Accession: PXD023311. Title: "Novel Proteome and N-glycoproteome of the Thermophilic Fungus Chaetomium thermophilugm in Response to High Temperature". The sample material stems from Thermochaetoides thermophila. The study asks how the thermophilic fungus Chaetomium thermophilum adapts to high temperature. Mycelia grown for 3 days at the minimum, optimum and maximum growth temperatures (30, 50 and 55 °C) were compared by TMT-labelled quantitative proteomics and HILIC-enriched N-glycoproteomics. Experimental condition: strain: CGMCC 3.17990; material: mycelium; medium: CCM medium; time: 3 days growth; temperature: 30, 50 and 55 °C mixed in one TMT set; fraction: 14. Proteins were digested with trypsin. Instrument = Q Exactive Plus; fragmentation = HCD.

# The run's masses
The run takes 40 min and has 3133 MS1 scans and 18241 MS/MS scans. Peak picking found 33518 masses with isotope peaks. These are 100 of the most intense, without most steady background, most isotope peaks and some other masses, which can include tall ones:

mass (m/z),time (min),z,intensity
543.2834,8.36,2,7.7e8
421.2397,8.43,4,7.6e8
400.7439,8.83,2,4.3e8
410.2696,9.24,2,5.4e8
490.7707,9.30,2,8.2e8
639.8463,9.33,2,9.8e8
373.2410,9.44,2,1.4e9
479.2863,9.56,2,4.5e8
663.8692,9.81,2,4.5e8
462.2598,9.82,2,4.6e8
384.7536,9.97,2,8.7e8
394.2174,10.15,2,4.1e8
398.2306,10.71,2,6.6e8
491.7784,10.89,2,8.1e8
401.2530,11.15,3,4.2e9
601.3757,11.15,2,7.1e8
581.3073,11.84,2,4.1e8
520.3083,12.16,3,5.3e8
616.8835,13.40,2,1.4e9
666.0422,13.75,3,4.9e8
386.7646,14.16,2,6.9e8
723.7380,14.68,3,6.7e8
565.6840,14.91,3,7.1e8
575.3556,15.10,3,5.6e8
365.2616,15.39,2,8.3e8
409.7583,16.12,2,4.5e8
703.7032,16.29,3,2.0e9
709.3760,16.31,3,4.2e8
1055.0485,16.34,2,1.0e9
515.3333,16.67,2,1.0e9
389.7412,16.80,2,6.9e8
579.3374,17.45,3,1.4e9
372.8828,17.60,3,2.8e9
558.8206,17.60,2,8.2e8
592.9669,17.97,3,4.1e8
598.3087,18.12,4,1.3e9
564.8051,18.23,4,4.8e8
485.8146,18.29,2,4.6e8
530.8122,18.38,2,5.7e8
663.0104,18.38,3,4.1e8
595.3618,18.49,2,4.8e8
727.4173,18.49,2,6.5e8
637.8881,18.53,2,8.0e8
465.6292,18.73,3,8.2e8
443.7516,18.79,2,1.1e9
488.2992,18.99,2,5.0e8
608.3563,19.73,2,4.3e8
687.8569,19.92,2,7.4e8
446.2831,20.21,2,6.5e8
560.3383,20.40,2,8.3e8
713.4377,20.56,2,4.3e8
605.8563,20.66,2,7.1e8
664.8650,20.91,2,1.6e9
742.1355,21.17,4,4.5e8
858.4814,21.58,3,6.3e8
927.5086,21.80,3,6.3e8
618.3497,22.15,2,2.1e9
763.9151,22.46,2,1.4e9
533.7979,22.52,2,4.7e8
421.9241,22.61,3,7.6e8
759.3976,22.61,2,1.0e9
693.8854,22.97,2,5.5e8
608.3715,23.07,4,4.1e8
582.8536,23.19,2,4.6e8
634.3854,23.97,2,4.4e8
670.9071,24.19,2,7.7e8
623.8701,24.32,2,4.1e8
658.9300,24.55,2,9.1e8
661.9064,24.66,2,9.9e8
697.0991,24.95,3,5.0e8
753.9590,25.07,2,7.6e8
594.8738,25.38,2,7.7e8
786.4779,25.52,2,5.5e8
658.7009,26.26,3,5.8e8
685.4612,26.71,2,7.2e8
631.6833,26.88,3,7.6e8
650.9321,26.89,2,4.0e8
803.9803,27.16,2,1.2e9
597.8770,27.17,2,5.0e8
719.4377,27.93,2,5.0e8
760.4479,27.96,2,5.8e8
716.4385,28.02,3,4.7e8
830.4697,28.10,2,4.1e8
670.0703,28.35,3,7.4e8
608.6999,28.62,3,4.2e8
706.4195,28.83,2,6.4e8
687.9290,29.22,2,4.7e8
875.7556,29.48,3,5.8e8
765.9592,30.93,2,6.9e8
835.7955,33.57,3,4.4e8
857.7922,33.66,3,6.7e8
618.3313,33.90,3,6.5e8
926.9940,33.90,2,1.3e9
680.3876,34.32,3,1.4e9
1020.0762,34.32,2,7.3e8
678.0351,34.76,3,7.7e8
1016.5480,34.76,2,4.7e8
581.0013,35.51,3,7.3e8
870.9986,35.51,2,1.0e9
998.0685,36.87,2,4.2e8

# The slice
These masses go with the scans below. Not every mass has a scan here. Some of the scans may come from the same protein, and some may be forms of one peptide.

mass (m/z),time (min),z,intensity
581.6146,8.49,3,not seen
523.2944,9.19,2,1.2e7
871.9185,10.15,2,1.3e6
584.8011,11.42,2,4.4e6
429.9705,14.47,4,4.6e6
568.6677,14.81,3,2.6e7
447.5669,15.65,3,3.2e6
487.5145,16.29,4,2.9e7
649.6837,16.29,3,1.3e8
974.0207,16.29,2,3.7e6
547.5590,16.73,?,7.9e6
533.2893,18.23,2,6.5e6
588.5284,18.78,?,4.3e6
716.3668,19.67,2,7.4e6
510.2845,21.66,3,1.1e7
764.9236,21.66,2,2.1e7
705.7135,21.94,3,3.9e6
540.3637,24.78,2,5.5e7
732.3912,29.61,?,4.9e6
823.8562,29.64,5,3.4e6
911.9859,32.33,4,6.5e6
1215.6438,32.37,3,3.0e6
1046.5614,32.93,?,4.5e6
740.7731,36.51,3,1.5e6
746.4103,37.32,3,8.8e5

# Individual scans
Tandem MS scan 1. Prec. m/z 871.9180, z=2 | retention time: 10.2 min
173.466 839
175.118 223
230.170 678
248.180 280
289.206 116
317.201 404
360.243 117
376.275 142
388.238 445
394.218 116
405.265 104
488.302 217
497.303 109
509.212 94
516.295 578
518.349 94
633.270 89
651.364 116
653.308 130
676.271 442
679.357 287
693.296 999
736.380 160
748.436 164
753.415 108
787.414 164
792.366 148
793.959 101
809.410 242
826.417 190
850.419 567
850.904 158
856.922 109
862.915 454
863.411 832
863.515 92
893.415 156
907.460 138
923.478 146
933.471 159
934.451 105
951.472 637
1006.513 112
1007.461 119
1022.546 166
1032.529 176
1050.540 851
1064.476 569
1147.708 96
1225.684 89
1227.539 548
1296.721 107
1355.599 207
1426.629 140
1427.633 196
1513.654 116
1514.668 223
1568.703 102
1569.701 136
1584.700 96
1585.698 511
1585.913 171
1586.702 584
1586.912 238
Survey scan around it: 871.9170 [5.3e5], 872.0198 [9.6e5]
Rank 1: [TMT6plex]-SAQYGNTVPSSC[Carbamidomethyl]SR [secure, 99%]
Assigned peaks: 175.118 (y(1)+), 509.212 (y(4)+), 693.296 (y(6)+), 792.366 (y(7)+), 893.415 (y(8)+), 1007.461 (y(9)+), 1064.476 (y(10)+), 1227.539 (y(11)+), 1355.599 (y(12)+), 1426.629 (y(13)+), 317.201 (b(1)+), 388.238 (b(2)+), 516.295 (b(3)+), 679.357 (b(4)+), 736.380 (b(5)+), 850.419 (b(6)+), 951.472 (b(7)+), 1050.540 (b(8)+), 1568.703 (b(13)+), 676.271 (y(6)-NH3+), 934.451 (b(7)-NH3+), 1032.529 (b(8)-H2O+), 289.206 (a(1)+), 360.243 (a(2)+), 488.302 (a(3)+), 651.364 (a(4)+), 923.478 (a(7)+), 1022.546 (a(8)+), 862.915 (p-H2O++), 863.411 (p-NH3++), 230.170 (tag ion), 1427.633 (y(13)+ iso1), 1569.701 (b(13)+ iso1)

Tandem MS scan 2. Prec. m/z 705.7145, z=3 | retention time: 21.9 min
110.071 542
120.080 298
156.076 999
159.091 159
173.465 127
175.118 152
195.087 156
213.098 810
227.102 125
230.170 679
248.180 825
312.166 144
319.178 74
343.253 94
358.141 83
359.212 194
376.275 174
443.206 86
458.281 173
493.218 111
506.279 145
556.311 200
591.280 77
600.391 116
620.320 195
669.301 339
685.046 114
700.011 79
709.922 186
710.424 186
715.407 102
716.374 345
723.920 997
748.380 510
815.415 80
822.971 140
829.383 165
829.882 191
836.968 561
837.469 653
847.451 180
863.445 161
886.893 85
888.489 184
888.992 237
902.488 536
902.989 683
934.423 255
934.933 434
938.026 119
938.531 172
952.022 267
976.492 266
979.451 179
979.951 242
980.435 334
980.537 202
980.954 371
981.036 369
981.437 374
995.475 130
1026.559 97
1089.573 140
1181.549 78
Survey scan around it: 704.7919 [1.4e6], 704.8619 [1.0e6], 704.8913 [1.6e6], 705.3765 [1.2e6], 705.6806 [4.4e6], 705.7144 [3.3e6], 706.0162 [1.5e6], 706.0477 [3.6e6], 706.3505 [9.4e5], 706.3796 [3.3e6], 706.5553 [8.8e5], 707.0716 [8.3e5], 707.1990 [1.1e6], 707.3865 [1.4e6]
Rank 1: [TMT6plex]-EFNQVEIK[TMT6plex]PEMVGH [secure, 99%]
Assigned peaks: 156.076 (y(1)+), 213.098 (y(2)+), 312.166 (y(3)+), 443.206 (y(4)+), 669.301 (y(6)+), 1026.559 (y(7)+), 359.212 (b(1)+), 506.279 (b(2)+), 620.320 (b(3)+), 748.380 (b(4)+), 847.451 (b(5)+), 976.492 (b(6)+), 1089.573 (b(7)+), 723.920 (b(8)++), 836.968 (b(10)++), 902.488 (b(11)++), 952.022 (b(12)++), 980.537 (b(13)++), 195.087 (y(2)-H2O+), 715.407 (b(8)-NH3++), 227.102 (int(PE)), 358.141 (int(PEM)), 600.391 (int(EIK[TMT6plex])), 110.071 (Imm-H), 120.080 (Imm-F), 230.170 (tag ion), 837.469 (b(10)++ iso1), 902.989 (b(11)++ iso1), 981.036 (b(13)++ iso1)

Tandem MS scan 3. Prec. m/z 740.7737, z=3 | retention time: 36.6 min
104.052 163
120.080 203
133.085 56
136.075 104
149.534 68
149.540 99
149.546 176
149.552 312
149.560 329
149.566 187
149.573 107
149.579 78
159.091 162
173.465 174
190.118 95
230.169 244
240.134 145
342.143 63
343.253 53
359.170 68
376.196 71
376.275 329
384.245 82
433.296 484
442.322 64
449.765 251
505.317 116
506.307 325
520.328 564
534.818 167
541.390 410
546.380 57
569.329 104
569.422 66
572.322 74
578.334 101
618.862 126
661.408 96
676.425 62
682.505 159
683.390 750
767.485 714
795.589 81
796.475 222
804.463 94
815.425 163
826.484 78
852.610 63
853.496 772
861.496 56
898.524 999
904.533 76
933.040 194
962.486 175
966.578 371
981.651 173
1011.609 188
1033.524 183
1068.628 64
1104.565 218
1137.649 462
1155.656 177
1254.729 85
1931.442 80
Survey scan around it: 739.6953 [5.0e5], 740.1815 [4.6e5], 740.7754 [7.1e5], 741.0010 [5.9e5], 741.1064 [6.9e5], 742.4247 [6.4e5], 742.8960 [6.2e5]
Rank 1: [TMT6plex]-IVVPEMIGSVIGIYSGK[TMT6plex] [secure, 99%]
Assigned peaks: 376.275 (y(1)+), 433.296 (y(2)+), 520.328 (y(3)+), 683.390 (y(4)+), 796.475 (y(5)+), 853.496 (y(6)+), 966.578 (y(7)+), 343.253 (b(1)+), 442.322 (b(2)+), 541.390 (b(3)+), 767.485 (b(5)+), 898.524 (b(6)+), 1011.609 (b(7)+), 1068.628 (b(8)+), 1155.656 (b(9)+), 1254.729 (b(10)+), 1137.649 (b(9)-H2O+), 104.052 (Imm-M), 136.075 (Imm-Y), 230.169 (tag ion)

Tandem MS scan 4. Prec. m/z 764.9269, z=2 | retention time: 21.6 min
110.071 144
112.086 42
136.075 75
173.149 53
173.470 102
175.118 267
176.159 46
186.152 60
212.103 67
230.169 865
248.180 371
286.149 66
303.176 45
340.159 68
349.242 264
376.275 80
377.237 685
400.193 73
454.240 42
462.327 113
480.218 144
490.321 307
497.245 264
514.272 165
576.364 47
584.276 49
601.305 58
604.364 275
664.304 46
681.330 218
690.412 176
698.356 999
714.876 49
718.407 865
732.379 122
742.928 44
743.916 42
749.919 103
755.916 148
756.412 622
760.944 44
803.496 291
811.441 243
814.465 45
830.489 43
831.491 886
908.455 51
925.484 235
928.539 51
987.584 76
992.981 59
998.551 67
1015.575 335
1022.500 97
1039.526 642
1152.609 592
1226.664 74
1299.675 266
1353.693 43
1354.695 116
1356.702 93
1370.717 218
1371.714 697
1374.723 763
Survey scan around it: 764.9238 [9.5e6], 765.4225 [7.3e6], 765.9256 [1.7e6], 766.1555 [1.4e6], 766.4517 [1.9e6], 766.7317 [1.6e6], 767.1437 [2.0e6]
Rank 1: [TMT6plex]-FINNLPSPNQR [secure, 99%]
Assigned peaks: 175.118 (y(1)+), 303.176 (y(2)+), 514.272 (y(4)+), 601.305 (y(5)+), 698.356 (y(6)+), 811.441 (y(7)+), 925.484 (y(8)+), 1039.526 (y(9)+), 1152.609 (y(10)+), 377.237 (b(1)+), 490.321 (b(2)+), 604.364 (b(3)+), 718.407 (b(4)+), 831.491 (b(5)+), 928.539 (b(6)+), 1015.575 (b(7)+), 1226.664 (b(9)+), 286.149 (y(2)-NH3+), 400.193 (y(3)-NH3+), 497.245 (y(4)-NH3+), 584.276 (y(5)-NH3+), 681.330 (y(6)-NH3+), 908.455 (y(8)-NH3+), 454.240 (y(8)-H2O++), 1022.500 (y(9)-NH3+), 814.465 (b(5)-NH3+), 998.551 (b(7)-NH3+), 349.242 (a(1)+), 462.327 (a(2)+), 576.364 (a(3)+), 690.412 (a(4)+), 803.496 (a(5)+), 987.584 (a(7)+), 755.916 (p-H2O++), 756.412 (p-NH3++), 212.103 (int(PN)), 340.159 (int(PNQ)), 112.086 (Imm-R-NH3), 230.169 (tag ion)

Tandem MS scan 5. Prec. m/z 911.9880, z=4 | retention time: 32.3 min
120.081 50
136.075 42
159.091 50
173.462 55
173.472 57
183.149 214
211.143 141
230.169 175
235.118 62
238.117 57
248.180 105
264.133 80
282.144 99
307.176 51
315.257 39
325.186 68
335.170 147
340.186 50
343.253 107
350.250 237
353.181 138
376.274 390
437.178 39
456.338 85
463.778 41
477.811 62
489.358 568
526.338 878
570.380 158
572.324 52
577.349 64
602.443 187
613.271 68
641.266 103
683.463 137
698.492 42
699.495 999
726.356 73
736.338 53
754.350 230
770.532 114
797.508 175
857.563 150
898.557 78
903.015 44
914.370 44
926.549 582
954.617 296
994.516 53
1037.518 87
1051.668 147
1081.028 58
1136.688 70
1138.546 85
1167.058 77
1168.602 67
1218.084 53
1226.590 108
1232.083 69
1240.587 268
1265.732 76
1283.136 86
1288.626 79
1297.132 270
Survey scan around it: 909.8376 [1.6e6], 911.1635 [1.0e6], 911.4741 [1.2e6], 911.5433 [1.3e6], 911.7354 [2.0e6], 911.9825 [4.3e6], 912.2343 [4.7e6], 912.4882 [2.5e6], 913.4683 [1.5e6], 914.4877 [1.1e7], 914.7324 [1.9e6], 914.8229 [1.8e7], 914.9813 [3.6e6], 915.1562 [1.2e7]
Rank 1: [TMT6plex]-ILNLNEPLETNEDDPHSN[Deamidated]GFLPPSAPILK[TMT6plex] isolated at M+1 [probable, 90%]
Assigned peaks: 376.274 (y(1)+), 489.358 (y(2)+), 602.443 (y(3)+), 699.495 (y(4)+), 350.250 (y(4)++), 770.532 (y(5)+), 857.563 (y(6)+), 954.617 (y(7)+), 477.811 (y(7)++), 1051.668 (y(8)+), 526.338 (y(8)++), 903.015 (y(15)++), 343.253 (b(1)+), 456.338 (b(2)+), 570.380 (b(3)+), 683.463 (b(4)+), 797.508 (b(5)+), 926.549 (b(6)+), 1136.688 (b(8)+), 1265.732 (b(9)+), 1037.518 (b(16)++), 1081.028 (b(17)++), 1138.546 (b(18)++), 1167.058 (b(19)++), 1240.587 (b(20)++), 1297.132 (b(21)++), 1232.083 (b(20)-NH3++), 1288.626 (b(21)-NH3++), 315.257 (a(1)+), 898.557 (a(6)+), 183.149 (int(PL-CO)), 211.143 (int(PL)), 235.118 (int(PH)), 264.133 (int(PPS-H2O)), 282.144 (int(PPS)), 340.186 (int(EPL)), 353.181 (int(PPSA)), 437.178 (int(DPHS)), 641.266 (int(PHSN[Deamidated]GF)), 120.081 (Imm-F), 230.169 (tag ion)

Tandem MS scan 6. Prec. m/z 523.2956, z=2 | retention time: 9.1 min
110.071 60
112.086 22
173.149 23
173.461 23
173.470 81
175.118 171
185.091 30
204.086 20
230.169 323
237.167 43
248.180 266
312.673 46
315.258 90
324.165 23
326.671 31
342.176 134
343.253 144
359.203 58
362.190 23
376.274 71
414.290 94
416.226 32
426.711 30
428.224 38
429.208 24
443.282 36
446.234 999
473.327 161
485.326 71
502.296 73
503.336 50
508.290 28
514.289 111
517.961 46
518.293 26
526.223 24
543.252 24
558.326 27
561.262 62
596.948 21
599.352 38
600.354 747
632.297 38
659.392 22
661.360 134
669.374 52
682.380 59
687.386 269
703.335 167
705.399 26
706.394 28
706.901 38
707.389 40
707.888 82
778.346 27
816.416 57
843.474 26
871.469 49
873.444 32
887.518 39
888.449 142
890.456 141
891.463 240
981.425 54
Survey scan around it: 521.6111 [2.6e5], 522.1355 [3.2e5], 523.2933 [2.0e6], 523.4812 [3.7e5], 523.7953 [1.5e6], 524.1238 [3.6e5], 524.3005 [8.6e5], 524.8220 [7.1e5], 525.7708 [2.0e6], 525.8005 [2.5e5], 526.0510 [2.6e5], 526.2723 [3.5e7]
Rank 1: [TMT6plex]-IAAN[Deamidated]SPSR [secure, 99%]
Assigned peaks: 175.118 (y(1)+), 359.203 (y(3)+), 446.234 (y(4)+), 561.262 (y(5)+), 632.297 (y(6)+), 703.335 (y(7)+), 343.253 (b(1)+), 414.290 (b(2)+), 485.326 (b(3)+), 600.354 (b(4)+), 687.386 (b(5)+), 871.469 (b(7)+), 342.176 (y(3)-NH3+), 428.224 (y(4)-H2O+), 429.208 (y(4)-NH3+), 543.252 (y(5)-H2O+), 669.374 (b(5)-H2O+), 315.258 (a(1)+), 659.392 (a(5)+), 843.474 (a(7)+), 514.289 (p-H2O++), 185.091 (int(SP)), 112.086 (Imm-R-NH3), 230.169 (tag ion)

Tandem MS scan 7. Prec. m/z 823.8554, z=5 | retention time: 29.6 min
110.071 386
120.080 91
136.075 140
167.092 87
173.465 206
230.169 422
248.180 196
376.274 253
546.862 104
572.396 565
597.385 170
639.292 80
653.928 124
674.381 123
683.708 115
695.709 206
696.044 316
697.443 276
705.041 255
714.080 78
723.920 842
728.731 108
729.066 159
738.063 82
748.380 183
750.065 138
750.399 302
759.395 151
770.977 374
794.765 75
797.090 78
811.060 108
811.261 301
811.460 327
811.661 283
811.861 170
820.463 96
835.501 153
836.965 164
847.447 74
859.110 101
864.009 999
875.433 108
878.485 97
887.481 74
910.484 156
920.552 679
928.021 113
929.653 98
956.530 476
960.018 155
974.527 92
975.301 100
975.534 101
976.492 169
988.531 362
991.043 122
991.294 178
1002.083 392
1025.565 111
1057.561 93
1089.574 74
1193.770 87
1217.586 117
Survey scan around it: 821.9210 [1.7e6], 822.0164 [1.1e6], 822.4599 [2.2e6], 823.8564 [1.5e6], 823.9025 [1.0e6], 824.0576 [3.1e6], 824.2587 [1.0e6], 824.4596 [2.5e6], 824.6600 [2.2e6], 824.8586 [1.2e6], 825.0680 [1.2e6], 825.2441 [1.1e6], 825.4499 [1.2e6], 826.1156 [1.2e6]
Against scan 2, this peptide measures about 2000.12 Da heavier. The peaks in common include that scan's b(4)+, b(5)+, b(6)+, b(7)+, b(8)++ and b(10)++.
Rank 1: [TMT6plex]-EFNQVEIK[TMT6plex]PEM[Oxidation]VGHYLGEFSITYK[TMT6plex]PVK[TMT6plex] [secure, 99%]
Assigned peaks: 376.274 (y(1)+), 572.396 (y(3)+), 929.653 (y(4)+), 546.862 (y(5)++), 1193.770 (y(6)+), 597.385 (y(6)++), 653.928 (y(7)++), 697.443 (y(8)++), 770.977 (y(9)++), 835.501 (y(10)++), 864.009 (y(11)++), 920.552 (y(12)++), 1002.083 (y(13)++), 714.080 (y(14)+++), 748.380 (b(4)+), 847.447 (b(5)+), 976.492 (b(6)+), 1089.574 (b(7)+), 723.920 (b(8)++), 836.965 (b(10)++), 910.484 (b(11)++), 960.018 (b(12)++), 988.531 (b(13)++), 705.041 (b(14)+++), 759.395 (b(15)+++), 797.090 (b(16)+++), 859.110 (b(18)+++), 811.060 (p-CH4SO^5), 110.071 (Imm-H), 120.080 (Imm-F), 136.075 (Imm-Y), 230.169 (tag ion), 811.261 (p-CH4SO^5 iso1), 811.460 (p-CH4SO^5 iso2), 811.661 (p-CH4SO^5 iso3)

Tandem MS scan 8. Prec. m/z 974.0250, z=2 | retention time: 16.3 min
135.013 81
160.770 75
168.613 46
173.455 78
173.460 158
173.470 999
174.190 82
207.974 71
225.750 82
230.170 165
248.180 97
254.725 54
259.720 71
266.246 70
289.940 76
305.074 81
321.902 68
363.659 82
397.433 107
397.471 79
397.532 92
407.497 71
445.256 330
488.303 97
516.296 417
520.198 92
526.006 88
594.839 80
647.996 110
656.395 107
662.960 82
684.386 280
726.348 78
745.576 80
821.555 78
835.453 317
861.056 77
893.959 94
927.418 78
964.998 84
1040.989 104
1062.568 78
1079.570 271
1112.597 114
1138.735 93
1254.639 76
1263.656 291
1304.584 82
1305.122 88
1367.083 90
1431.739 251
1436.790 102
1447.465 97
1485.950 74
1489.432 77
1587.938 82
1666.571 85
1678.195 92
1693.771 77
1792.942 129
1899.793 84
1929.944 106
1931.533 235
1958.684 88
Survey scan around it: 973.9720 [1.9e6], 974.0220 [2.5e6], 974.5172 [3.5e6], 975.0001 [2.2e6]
Rank 1: [TMT6plex]-SGAAPAPSPFPTTC[Carbamidomethyl]K[TMT6plex] [probable, 90%]
Assigned peaks: 835.453 (y(5)+), 1079.570 (y(7)+), 1263.656 (y(9)+), 1431.739 (y(11)+), 445.256 (b(3)+), 516.296 (b(4)+), 684.386 (b(6)+), 1112.597 (b(10)+), 488.303 (a(4)+), 656.395 (a(6)+), 230.170 (tag ion)

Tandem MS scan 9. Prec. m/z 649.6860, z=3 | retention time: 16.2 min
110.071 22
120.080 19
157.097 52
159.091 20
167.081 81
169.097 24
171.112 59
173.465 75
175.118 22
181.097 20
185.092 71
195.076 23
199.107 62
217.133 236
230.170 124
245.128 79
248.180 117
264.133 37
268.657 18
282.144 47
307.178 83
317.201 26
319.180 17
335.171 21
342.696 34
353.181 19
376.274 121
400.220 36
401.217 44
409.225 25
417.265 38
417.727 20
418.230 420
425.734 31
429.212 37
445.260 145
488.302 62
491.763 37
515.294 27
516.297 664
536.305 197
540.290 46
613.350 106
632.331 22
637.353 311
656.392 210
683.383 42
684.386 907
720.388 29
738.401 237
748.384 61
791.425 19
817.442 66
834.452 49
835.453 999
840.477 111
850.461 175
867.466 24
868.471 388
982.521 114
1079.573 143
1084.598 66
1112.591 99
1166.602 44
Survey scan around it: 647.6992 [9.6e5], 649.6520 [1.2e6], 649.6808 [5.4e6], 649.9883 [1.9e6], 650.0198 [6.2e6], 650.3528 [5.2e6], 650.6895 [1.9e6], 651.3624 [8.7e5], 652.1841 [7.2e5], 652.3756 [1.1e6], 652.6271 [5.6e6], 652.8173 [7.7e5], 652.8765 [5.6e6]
Same neutral mass as scan 8, at another charge and at about the same time. Shared peaks include scan 8's b(3)+, b(4)+, b(6)+, b(10)+, y(5)+ and y(7)+.
Rank 1: [TMT6plex]-SGAAPAPSPFPTTC[Carbamidomethyl]K[TMT6plex] [secure, 99%]
Assigned peaks: 376.274 (y(1)+), 536.305 (y(2)+), 268.657 (y(2)++), 637.353 (y(3)+), 319.180 (y(3)++), 738.401 (y(4)+), 835.453 (y(5)+), 418.230 (y(5)++), 982.521 (y(6)+), 491.763 (y(6)++), 1079.573 (y(7)+), 540.290 (y(7)++), 1166.602 (y(8)+), 632.331 (y(9)++), 317.201 (b(1)+), 445.260 (b(3)+), 516.297 (b(4)+), 613.350 (b(5)+), 684.386 (b(6)+), 868.471 (b(8)+), 1112.591 (b(10)+), 720.388 (y(4)-H2O+), 817.442 (y(5)-H2O+), 409.225 (y(5)-H2O++), 850.461 (b(8)-H2O+), 417.265 (a(3)+), 488.302 (a(4)+), 656.392 (a(6)+), 840.477 (a(8)+), 1084.598 (a(10)+), 157.097 (int(PS-CO)), 167.081 (int(PS-H2O)), 169.097 (int(AP)), 171.112 (int(PT-CO)), 181.097 (int(PT-H2O)), 185.092 (int(PS)), 199.107 (int(PT)), 217.133 (int(PF-CO)), 245.128 (int(PF)), 264.133 (int(PSP-H2O)), 282.144 (int(PSP)), 353.181 (int(PAPS)), 429.212 (int(PSPF)), 120.080 (Imm-F), 230.170 (tag ion)

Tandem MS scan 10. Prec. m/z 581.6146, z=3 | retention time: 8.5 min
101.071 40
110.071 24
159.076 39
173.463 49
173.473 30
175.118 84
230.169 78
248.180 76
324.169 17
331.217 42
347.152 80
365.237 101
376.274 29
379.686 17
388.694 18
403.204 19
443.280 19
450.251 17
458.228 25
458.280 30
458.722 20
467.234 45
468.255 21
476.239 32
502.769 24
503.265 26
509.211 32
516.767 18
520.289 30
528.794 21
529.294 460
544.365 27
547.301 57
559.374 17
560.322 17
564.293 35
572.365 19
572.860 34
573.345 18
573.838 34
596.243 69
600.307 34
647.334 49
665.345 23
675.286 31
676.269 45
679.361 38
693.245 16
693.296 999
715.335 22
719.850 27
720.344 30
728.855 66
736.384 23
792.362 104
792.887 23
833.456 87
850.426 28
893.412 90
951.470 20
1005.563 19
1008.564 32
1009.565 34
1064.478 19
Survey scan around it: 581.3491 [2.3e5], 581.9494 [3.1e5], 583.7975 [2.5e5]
The same neutral mass as scan 1, at another charge, but 2 min earlier. Recurring here: that scan's b(6)+, b(7)+, y(1)+, y(4)+, y(6)+, y(7)+, y(8)+ and y(10)+.
Rank 1: [TMT6plex]-SAQYGNTVPSSC[Carbamidomethyl]SR [secure, 99%]
Assigned peaks: 175.118 (y(1)+), 509.211 (y(4)+), 596.243 (y(5)+), 693.296 (y(6)+), 347.152 (y(6)++), 792.362 (y(7)+), 893.412 (y(8)+), 1064.478 (y(10)+), 679.361 (b(4)+), 736.384 (b(5)+), 850.426 (b(6)+), 951.470 (b(7)+), 675.286 (y(6)-H2O+), 676.269 (y(6)-NH3+), 101.071 (Imm-Q), 230.169 (tag ion)

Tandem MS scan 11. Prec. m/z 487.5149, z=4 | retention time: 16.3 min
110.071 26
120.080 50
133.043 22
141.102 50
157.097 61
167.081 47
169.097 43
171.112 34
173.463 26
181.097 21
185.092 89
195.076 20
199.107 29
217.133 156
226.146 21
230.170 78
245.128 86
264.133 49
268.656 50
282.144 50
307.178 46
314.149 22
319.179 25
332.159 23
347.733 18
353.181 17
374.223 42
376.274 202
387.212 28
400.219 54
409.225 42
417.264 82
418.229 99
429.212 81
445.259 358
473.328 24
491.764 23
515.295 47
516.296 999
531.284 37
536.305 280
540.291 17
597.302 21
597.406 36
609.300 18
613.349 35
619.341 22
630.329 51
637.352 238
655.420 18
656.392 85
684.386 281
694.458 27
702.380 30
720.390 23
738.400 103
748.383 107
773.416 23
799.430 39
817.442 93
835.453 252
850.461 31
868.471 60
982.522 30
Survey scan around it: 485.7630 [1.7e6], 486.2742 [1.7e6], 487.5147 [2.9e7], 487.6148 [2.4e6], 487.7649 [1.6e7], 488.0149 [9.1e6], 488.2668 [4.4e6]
The same neutral mass as scan 8, in a different charge state and at about the same time. Shared peaks include scan 8's b(3)+, b(4)+, b(6)+ and y(5)+.
Rank 1: [TMT6plex]-SGAAPAPSPFPTTC[Carbamidomethyl]K[TMT6plex] [secure, 99%]
Assigned peaks: 376.274 (y(1)+), 536.305 (y(2)+), 268.656 (y(2)++), 637.352 (y(3)+), 319.179 (y(3)++), 738.400 (y(4)+), 835.453 (y(5)+), 418.229 (y(5)++), 982.522 (y(6)+), 491.764 (y(6)++), 540.291 (y(7)++), 374.223 (b(2)+), 445.259 (b(3)+), 516.296 (b(4)+), 613.349 (b(5)+), 684.386 (b(6)+), 868.471 (b(8)+), 619.341 (y(3)-H2O+), 720.390 (y(4)-H2O+), 817.442 (y(5)-H2O+), 409.225 (y(5)-H2O++), 531.284 (y(7)-H2O++), 850.461 (b(8)-H2O+), 417.264 (a(3)+), 656.392 (a(6)+), 141.102 (int(AP-CO)), 157.097 (int(PS-CO)), 167.081 (int(PS-H2O)), 169.097 (int(AP)), 171.112 (int(PT-CO)), 181.097 (int(PT-H2O)), 185.092 (int(PS)), 199.107 (int(PT)), 217.133 (int(PF-CO)), 245.128 (int(PF)), 264.133 (int(PSP-H2O)), 282.144 (int(PSP)), 314.149 (int(SPF-H2O)), 332.159 (int(SPF)), 353.181 (int(PAPS)), 429.212 (int(PSPF)), 597.302 (int(PAPSPF)), 120.080 (Imm-F), 133.043 (Imm-C(cam)), 230.170 (tag ion)

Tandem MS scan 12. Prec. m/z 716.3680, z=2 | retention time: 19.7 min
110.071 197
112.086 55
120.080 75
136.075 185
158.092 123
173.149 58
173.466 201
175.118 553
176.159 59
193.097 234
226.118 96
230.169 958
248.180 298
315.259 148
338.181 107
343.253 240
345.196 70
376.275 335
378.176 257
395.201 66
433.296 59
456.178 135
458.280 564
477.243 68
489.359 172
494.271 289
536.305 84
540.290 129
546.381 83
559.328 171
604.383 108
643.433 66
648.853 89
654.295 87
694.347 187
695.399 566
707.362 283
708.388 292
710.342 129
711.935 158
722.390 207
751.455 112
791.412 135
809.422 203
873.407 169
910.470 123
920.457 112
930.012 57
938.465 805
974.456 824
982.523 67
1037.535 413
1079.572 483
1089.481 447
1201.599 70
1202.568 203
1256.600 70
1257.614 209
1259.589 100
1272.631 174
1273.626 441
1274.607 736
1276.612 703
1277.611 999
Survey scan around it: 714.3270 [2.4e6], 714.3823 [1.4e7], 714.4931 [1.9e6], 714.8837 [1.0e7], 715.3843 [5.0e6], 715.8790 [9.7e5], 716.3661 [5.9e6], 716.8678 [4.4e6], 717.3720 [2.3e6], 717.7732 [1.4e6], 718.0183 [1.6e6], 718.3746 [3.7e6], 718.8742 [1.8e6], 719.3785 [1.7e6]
Rank 1: unassigned

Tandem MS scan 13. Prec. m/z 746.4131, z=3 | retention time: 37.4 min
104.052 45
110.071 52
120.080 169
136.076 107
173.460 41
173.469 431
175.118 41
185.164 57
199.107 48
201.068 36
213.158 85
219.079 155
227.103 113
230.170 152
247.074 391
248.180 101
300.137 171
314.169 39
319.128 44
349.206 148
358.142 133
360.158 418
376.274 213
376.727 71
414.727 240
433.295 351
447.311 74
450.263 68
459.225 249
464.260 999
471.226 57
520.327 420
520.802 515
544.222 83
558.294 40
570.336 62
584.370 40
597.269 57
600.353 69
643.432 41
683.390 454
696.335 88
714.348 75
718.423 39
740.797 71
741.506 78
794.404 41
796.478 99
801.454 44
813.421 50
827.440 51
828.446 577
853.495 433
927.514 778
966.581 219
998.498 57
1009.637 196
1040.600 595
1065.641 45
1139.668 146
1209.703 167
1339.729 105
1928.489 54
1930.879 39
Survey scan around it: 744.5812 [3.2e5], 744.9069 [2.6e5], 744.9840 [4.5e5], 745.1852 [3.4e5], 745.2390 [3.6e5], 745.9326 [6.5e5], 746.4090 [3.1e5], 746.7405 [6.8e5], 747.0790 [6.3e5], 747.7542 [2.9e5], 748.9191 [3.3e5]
Compared with scan 3, this peptide measures about 16.92 Da heavier. The peaks in common include scan 3's y(1)+, y(2)+, y(3)+, y(4)+, y(5)+, y(6)+ and y(7)+. Shifted by that mass: scan 3's b(3)+ to 558.294 (b(5)+ here).
Rank 1: DMIVVPEMIGSVIGIYSGK[TMT6plex] [probable, 90%]
Assigned peaks: 376.274 (y(1)+), 433.295 (y(2)+), 520.327 (y(3)+), 683.390 (y(4)+), 796.478 (y(5)+), 853.495 (y(6)+), 966.581 (y(7)+), 1065.641 (y(8)+), 1209.703 (y(10)+), 247.074 (b(2)+), 360.158 (b(3)+), 459.225 (b(4)+), 558.294 (b(5)+), 219.079 (a(2)+), 358.142 (int(PEM)), 471.226 (int(PEMI)), 104.052 (Imm-M), 136.076 (Imm-Y), 230.170 (tag ion)

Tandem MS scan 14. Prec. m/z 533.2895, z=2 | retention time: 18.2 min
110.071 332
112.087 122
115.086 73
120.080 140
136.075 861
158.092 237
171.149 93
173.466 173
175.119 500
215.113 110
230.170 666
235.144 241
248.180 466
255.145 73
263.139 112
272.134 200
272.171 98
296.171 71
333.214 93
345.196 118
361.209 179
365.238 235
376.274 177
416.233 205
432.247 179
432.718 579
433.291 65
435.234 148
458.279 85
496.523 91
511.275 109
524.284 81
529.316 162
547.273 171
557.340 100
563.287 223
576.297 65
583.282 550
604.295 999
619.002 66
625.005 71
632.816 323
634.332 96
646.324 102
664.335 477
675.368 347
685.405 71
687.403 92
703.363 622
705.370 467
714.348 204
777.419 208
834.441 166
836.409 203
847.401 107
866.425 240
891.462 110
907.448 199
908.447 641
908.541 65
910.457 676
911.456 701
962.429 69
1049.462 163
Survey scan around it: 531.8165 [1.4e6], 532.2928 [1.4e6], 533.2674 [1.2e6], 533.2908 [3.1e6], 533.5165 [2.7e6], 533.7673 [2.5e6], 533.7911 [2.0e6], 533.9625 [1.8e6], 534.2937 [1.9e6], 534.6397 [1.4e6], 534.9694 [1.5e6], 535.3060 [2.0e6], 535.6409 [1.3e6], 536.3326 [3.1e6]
Rank 1: [TMT6plex]-MAMTLGGR [secure, 99%]
Assigned peaks: 175.119 (y(1)+), 634.332 (y(6)+), 705.370 (y(7)+), 361.209 (b(1)+), 432.247 (b(2)+), 563.287 (b(3)+), 664.335 (b(4)+), 777.419 (b(5)+), 834.441 (b(6)+), 891.462 (b(7)+), 158.092 (y(1)-NH3+), 215.113 (y(2)-NH3+), 272.134 (y(3)-NH3+), 646.324 (b(4)-H2O+), 333.214 (a(1)+), 524.284 (p-H2O++), 112.087 (Imm-R-NH3), 230.170 (tag ion)

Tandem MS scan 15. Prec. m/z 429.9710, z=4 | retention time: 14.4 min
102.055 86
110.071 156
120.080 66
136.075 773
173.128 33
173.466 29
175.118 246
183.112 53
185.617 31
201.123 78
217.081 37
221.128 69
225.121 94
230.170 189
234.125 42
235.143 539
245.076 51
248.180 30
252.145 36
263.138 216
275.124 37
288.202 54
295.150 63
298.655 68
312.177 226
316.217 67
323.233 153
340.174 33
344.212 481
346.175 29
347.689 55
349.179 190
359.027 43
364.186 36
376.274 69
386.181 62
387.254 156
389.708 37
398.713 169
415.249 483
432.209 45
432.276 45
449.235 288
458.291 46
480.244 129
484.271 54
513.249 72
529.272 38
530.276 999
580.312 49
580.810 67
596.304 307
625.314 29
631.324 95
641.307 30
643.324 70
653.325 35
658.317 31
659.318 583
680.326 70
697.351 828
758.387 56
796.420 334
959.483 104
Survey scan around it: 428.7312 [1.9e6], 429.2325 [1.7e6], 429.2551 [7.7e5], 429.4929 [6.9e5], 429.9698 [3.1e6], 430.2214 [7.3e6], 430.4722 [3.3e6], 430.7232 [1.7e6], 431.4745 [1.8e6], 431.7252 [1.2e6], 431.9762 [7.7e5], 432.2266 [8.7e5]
Rank 1: [TMT6plex]-NAN[Deamidated]EVYVTFHHR [secure, 99%]
Assigned peaks: 175.118 (y(1)+), 312.177 (y(2)+), 449.235 (y(3)+), 225.121 (y(3)++), 596.304 (y(4)+), 298.655 (y(4)++), 697.351 (y(5)+), 349.179 (y(5)++), 796.420 (y(6)+), 398.713 (y(6)++), 959.483 (y(7)+), 480.244 (y(7)++), 344.212 (b(1)+), 415.249 (b(2)+), 530.276 (b(3)+), 659.318 (b(4)+), 758.387 (b(5)+), 295.150 (y(2)-NH3+), 432.209 (y(3)-NH3+), 680.326 (y(5)-NH3+), 340.174 (y(5)-H2O++), 389.708 (y(6)-H2O++), 513.249 (b(3)-NH3+), 641.307 (b(4)-H2O+), 316.217 (a(1)+), 387.254 (a(2)+), 631.324 (a(4)+), 173.128 (int(VT-CO)), 183.112 (int(VT-H2O)), 201.123 (int(VT)), 217.081 (int(N[Deamidated]E-CO)), 235.143 (int(VY-CO)), 245.076 (int(N[Deamidated]E)), 263.138 (int(VY)), 275.124 (int(HH)), 346.175 (int(YVT-H2O)), 364.186 (int(YVT)), 386.181 (int(TFH)), 102.055 (Imm-E), 110.071 (Imm-H), 120.080 (Imm-F), 136.075 (Imm-Y), 230.170 (tag ion)

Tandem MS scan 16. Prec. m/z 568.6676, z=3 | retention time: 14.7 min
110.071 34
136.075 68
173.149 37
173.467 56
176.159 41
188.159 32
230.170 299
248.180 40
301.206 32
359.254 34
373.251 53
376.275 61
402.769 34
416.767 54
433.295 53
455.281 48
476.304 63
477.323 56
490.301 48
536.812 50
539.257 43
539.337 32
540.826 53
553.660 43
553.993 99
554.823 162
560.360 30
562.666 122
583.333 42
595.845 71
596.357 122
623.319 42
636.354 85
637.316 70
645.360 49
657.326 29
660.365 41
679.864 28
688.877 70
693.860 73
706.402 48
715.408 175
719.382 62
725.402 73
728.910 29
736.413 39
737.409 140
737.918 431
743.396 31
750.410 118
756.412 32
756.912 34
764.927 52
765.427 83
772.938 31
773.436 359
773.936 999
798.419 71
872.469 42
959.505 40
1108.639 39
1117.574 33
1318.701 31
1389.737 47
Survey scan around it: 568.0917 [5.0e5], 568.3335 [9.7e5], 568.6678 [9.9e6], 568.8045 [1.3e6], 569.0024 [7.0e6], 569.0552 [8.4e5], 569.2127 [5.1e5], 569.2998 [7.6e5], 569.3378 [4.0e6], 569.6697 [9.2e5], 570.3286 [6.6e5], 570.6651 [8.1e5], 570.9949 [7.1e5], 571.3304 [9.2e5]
Rank 1: no confident match

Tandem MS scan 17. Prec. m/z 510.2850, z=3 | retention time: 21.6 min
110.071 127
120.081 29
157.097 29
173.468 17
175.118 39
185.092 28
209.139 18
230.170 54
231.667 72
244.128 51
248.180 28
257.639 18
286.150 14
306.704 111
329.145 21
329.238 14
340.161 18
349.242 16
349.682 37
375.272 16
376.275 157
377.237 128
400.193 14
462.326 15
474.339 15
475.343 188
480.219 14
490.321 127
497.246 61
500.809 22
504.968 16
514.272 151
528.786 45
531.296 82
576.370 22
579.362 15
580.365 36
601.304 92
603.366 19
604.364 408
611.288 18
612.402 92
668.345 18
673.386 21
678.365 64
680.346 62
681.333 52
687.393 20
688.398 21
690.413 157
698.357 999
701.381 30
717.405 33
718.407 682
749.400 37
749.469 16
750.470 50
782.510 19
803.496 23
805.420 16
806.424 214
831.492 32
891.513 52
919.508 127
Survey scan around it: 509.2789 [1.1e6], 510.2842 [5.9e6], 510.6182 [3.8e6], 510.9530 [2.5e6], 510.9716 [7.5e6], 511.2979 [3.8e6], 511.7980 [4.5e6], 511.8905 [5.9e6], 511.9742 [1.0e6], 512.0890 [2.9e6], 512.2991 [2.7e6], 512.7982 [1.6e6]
Same neutral mass as scan 4, in a different charge state and at about the same time. Recurring here: scan 4's b(2)+, b(3)+, b(4)+, b(5)+, y(1)+, y(4)+, y(5)+ and y(6)+.
Rank 1: [TMT6plex]-FINNLPSPNQR [secure, 99%]
Assigned peaks: 175.118 (y(1)+), 514.272 (y(4)+), 257.639 (y(4)++), 601.304 (y(5)+), 698.357 (y(6)+), 349.682 (y(6)++), 377.237 (b(1)+), 490.321 (b(2)+), 604.364 (b(3)+), 718.407 (b(4)+), 831.492 (b(5)+), 286.150 (y(2)-NH3+), 400.193 (y(3)-NH3+), 497.246 (y(4)-NH3+), 680.346 (y(6)-H2O+), 681.333 (y(6)-NH3+), 701.381 (b(4)-NH3+), 349.242 (a(1)+), 462.326 (a(2)+), 576.370 (a(3)+), 690.413 (a(4)+), 803.496 (a(5)+), 157.097 (int(PS-CO)), 185.092 (int(PS)), 340.161 (int(PNQ)), 120.081 (Imm-F), 230.170 (tag ion)
Likely also present: [TMT6plex]-VSDFAGLHVK[TMT6plex], charge 3, m/z 510.97; its peaks: 376.275 (y(1)+), 475.343 (y(2)+), 531.296 (b(3)+), 612.402 (y(3)+), 678.365 (b(4)+), 749.400 (b(5)+), 782.510 (y(5)+), 806.424 (b(6)+), 919.508 (b(7)+)

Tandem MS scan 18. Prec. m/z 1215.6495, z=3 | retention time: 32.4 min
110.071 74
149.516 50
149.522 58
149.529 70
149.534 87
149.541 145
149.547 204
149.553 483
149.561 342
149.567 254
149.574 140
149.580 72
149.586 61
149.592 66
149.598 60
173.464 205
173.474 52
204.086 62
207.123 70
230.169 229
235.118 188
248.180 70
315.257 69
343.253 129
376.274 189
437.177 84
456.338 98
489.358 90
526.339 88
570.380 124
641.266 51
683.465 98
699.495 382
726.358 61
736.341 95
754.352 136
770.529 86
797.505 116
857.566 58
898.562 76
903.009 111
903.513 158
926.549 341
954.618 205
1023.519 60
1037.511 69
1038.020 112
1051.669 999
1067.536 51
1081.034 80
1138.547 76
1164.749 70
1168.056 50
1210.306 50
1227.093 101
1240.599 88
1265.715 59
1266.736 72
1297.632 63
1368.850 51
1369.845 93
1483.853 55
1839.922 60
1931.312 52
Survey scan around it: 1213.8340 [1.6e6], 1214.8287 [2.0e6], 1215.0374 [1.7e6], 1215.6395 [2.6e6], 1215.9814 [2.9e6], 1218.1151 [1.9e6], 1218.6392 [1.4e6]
Rank 1: [TMT6plex]-ILNLNEPLETNEDDPHSN[Deamidated]GFLPPSAPILK[TMT6plex] isolated at M+1 [probable, 90%]
Assigned peaks: 376.274 (y(1)+), 489.358 (y(2)+), 699.495 (y(4)+), 770.529 (y(5)+), 857.566 (y(6)+), 954.618 (y(7)+), 1051.669 (y(8)+), 526.339 (y(8)++), 1164.749 (y(9)+), 1368.850 (y(11)+), 1483.853 (y(12)+), 903.009 (y(15)++), 343.253 (b(1)+), 456.338 (b(2)+), 570.380 (b(3)+), 683.465 (b(4)+), 797.505 (b(5)+), 926.549 (b(6)+), 1265.715 (b(9)+), 1839.922 (b(14)+), 1037.511 (b(16)++), 1081.034 (b(17)++), 1138.547 (b(18)++), 1240.599 (b(20)++), 315.257 (a(1)+), 207.123 (int(PH-CO)), 235.118 (int(PH)), 437.177 (int(DPHS)), 641.266 (int(PHSN[Deamidated]GF)), 110.071 (Imm-H), 230.169 (tag ion), 903.513 (y(15)++ iso1), 1038.020 (b(16)++ iso1), 1369.845 (y(11)+ iso1)

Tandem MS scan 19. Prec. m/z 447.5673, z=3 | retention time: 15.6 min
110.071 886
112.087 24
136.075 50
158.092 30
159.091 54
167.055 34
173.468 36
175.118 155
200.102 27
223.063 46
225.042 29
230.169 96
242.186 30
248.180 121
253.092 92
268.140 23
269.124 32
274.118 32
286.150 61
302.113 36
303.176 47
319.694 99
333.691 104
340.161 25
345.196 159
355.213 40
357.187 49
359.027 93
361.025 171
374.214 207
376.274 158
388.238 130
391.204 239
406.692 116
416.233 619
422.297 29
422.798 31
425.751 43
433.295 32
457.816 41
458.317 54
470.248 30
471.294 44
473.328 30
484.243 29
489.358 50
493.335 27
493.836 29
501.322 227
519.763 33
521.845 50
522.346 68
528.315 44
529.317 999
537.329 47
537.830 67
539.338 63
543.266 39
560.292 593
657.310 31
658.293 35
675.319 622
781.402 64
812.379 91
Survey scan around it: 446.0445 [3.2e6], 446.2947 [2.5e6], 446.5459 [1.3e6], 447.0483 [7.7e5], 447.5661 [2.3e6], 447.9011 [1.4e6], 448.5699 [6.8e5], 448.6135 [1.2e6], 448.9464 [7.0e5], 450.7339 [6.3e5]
Rank 1: [TMT6plex]-DALHDWAQR [secure, 99%]
Assigned peaks: 175.118 (y(1)+), 303.176 (y(2)+), 374.214 (y(3)+), 560.292 (y(4)+), 675.319 (y(5)+), 812.379 (y(6)+), 406.692 (y(6)++), 345.196 (b(1)+), 416.233 (b(2)+), 529.317 (b(3)+), 333.691 (b(4)++), 781.402 (b(5)+), 391.204 (b(5)++), 484.243 (b(6)++), 519.763 (b(7)++), 158.092 (y(1)-NH3+), 286.150 (y(2)-NH3+), 357.187 (y(3)-NH3+), 543.266 (y(4)-NH3+), 657.310 (y(5)-H2O+), 658.293 (y(5)-NH3+), 388.238 (a(2)+), 501.322 (a(3)+), 200.102 (int(AQ)), 253.092 (int(HD)), 274.118 (int(DW-CO)), 302.113 (int(DW)), 110.071 (Imm-H), 112.087 (Imm-R-NH3), 159.091 (Imm-W), 230.169 (tag ion)

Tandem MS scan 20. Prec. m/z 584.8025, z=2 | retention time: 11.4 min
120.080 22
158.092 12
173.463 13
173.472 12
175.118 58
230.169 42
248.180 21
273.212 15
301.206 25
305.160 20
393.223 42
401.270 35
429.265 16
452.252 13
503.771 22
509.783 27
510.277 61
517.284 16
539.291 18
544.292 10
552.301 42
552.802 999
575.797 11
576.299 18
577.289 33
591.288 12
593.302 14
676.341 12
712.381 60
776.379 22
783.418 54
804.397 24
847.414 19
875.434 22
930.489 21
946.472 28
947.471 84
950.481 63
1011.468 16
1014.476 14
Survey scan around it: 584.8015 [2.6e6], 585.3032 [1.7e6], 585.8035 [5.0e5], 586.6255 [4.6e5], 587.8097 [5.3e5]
Rank 1: [TMT6plex]-AQM[Oxidation]AEAFR [secure, 99%]
Assigned peaks: 175.118 (y(1)+), 393.223 (y(3)+), 593.302 (y(5)+), 301.206 (b(1)+), 429.265 (b(2)+), 576.299 (b(3)+), 776.379 (b(5)+), 847.414 (b(6)+), 158.092 (y(1)-NH3+), 305.160 (y(2)-NH3+), 676.341 (y(6)-CH4SO+), 804.397 (y(7)-CH4SO+), 712.381 (b(5)-CH4SO+), 783.418 (b(6)-CH4SO+), 930.489 (b(7)-CH4SO+), 273.212 (a(1)+), 401.270 (a(2)+), 552.802 (p-CH4SO++), 575.797 (p-H2O++), 120.080 (Imm-F), 230.169 (tag ion)

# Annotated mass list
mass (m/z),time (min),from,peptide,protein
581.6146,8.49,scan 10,[TMT6plex]-SAQYGNTVPSSC[Carbamidomethyl]SR,Glucoamylase (G0RZA2)
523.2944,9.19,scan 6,[TMT6plex]-IAAN[Deamidated]SPSR,40S ribosomal protein S7 (G0S8C4)
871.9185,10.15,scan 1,[TMT6plex]-SAQYGNTVPSSC[Carbamidomethyl]SR,Glucoamylase (G0RZA2)
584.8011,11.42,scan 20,[TMT6plex]-AQM[Oxidation]AEAFR,Mitochondrial respiratory chain complexes assembly protein rca1-like protein (G0S820)
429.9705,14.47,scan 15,[TMT6plex]-NAN[Deamidated]EVYVTFHHR,Glucoamylase (G0RZA2)
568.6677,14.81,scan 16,not assigned,-
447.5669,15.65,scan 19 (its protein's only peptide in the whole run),[TMT6plex]-DALHDWAQR,Putative FAD binding protein (G0S7U4) (rests on one peptide)
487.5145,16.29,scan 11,[TMT6plex]-SGAAPAPSPFPTTC[Carbamidomethyl]K[TMT6plex],Glucoamylase (G0RZA2)
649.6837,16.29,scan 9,[TMT6plex]-SGAAPAPSPFPTTC[Carbamidomethyl]K[TMT6plex],Glucoamylase (G0RZA2)
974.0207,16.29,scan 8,[TMT6plex]-SGAAPAPSPFPTTC[Carbamidomethyl]K[TMT6plex],Glucoamylase (G0RZA2)
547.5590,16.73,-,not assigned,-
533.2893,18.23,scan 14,[TMT6plex]-MAMTLGGR,Mitochondrial respiratory chain complexes assembly protein rca1-like protein (G0S820)
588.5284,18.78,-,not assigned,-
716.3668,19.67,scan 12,not assigned,-
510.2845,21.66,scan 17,[TMT6plex]-FINNLPSPNQR,Mitochondrial respiratory chain complexes assembly protein rca1-like protein (G0S820)
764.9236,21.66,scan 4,[TMT6plex]-FINNLPSPNQR,Mitochondrial respiratory chain complexes assembly protein rca1-like protein (G0S820)
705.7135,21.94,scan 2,[TMT6plex]-EFNQVEIK[TMT6plex]PEMVGH,40S ribosomal protein s15-like protein (G0S084)
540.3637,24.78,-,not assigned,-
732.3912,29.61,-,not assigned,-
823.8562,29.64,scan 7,[TMT6plex]-EFNQVEIK[TMT6plex]PEM[Oxidation]VGHYLGEFSITYK[TMT6plex]PVK[TMT6plex],40S ribosomal protein s15-like protein (G0S084)
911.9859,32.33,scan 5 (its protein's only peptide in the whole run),[TMT6plex]-ILNLNEPLETNEDDPHSN[Deamidated]GFLPPSAPILK[TMT6plex] isolated at M+1,Uncharacterized protein (G0SE67) (rests on one peptide)
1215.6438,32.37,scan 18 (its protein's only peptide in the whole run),[TMT6plex]-ILNLNEPLETNEDDPHSN[Deamidated]GFLPPSAPILK[TMT6plex] isolated at M+1,Uncharacterized protein (G0SE67) (rests on one peptide)
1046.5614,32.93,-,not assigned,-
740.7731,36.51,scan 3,[TMT6plex]-IVVPEMIGSVIGIYSGK[TMT6plex],40S ribosomal protein s15-like protein (G0S084)
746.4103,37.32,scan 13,DMIVVPEMIGSVIGIYSGK[TMT6plex],40S ribosomal protein s15-like protein (G0S084)

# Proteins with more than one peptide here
- Scans 1, 8, 9, 10, 11 and 15: 3 peptides of Glucoamylase (CTHT_0002240, G0RZA2, Chaetomium thermophilum). These scans cover residues 509-522 and 546-572 of its 667 residues.
- Scans 2, 3, 7 and 13: 4 peptides of 40S ribosomal protein s15-like protein (CTHT_0009120, G0S084, Chaetomium thermophilum). These scans cover residues 90-135 of its 153 residues.
- Scans 4, 14, 17 and 20: 3 peptides of Mitochondrial respiratory chain complexes assembly protein rca1-like protein (CTHT_0029080, G0S820, Chaetomium thermophilum). These scans cover residues 90-108 and 777-784 of its 953 residues.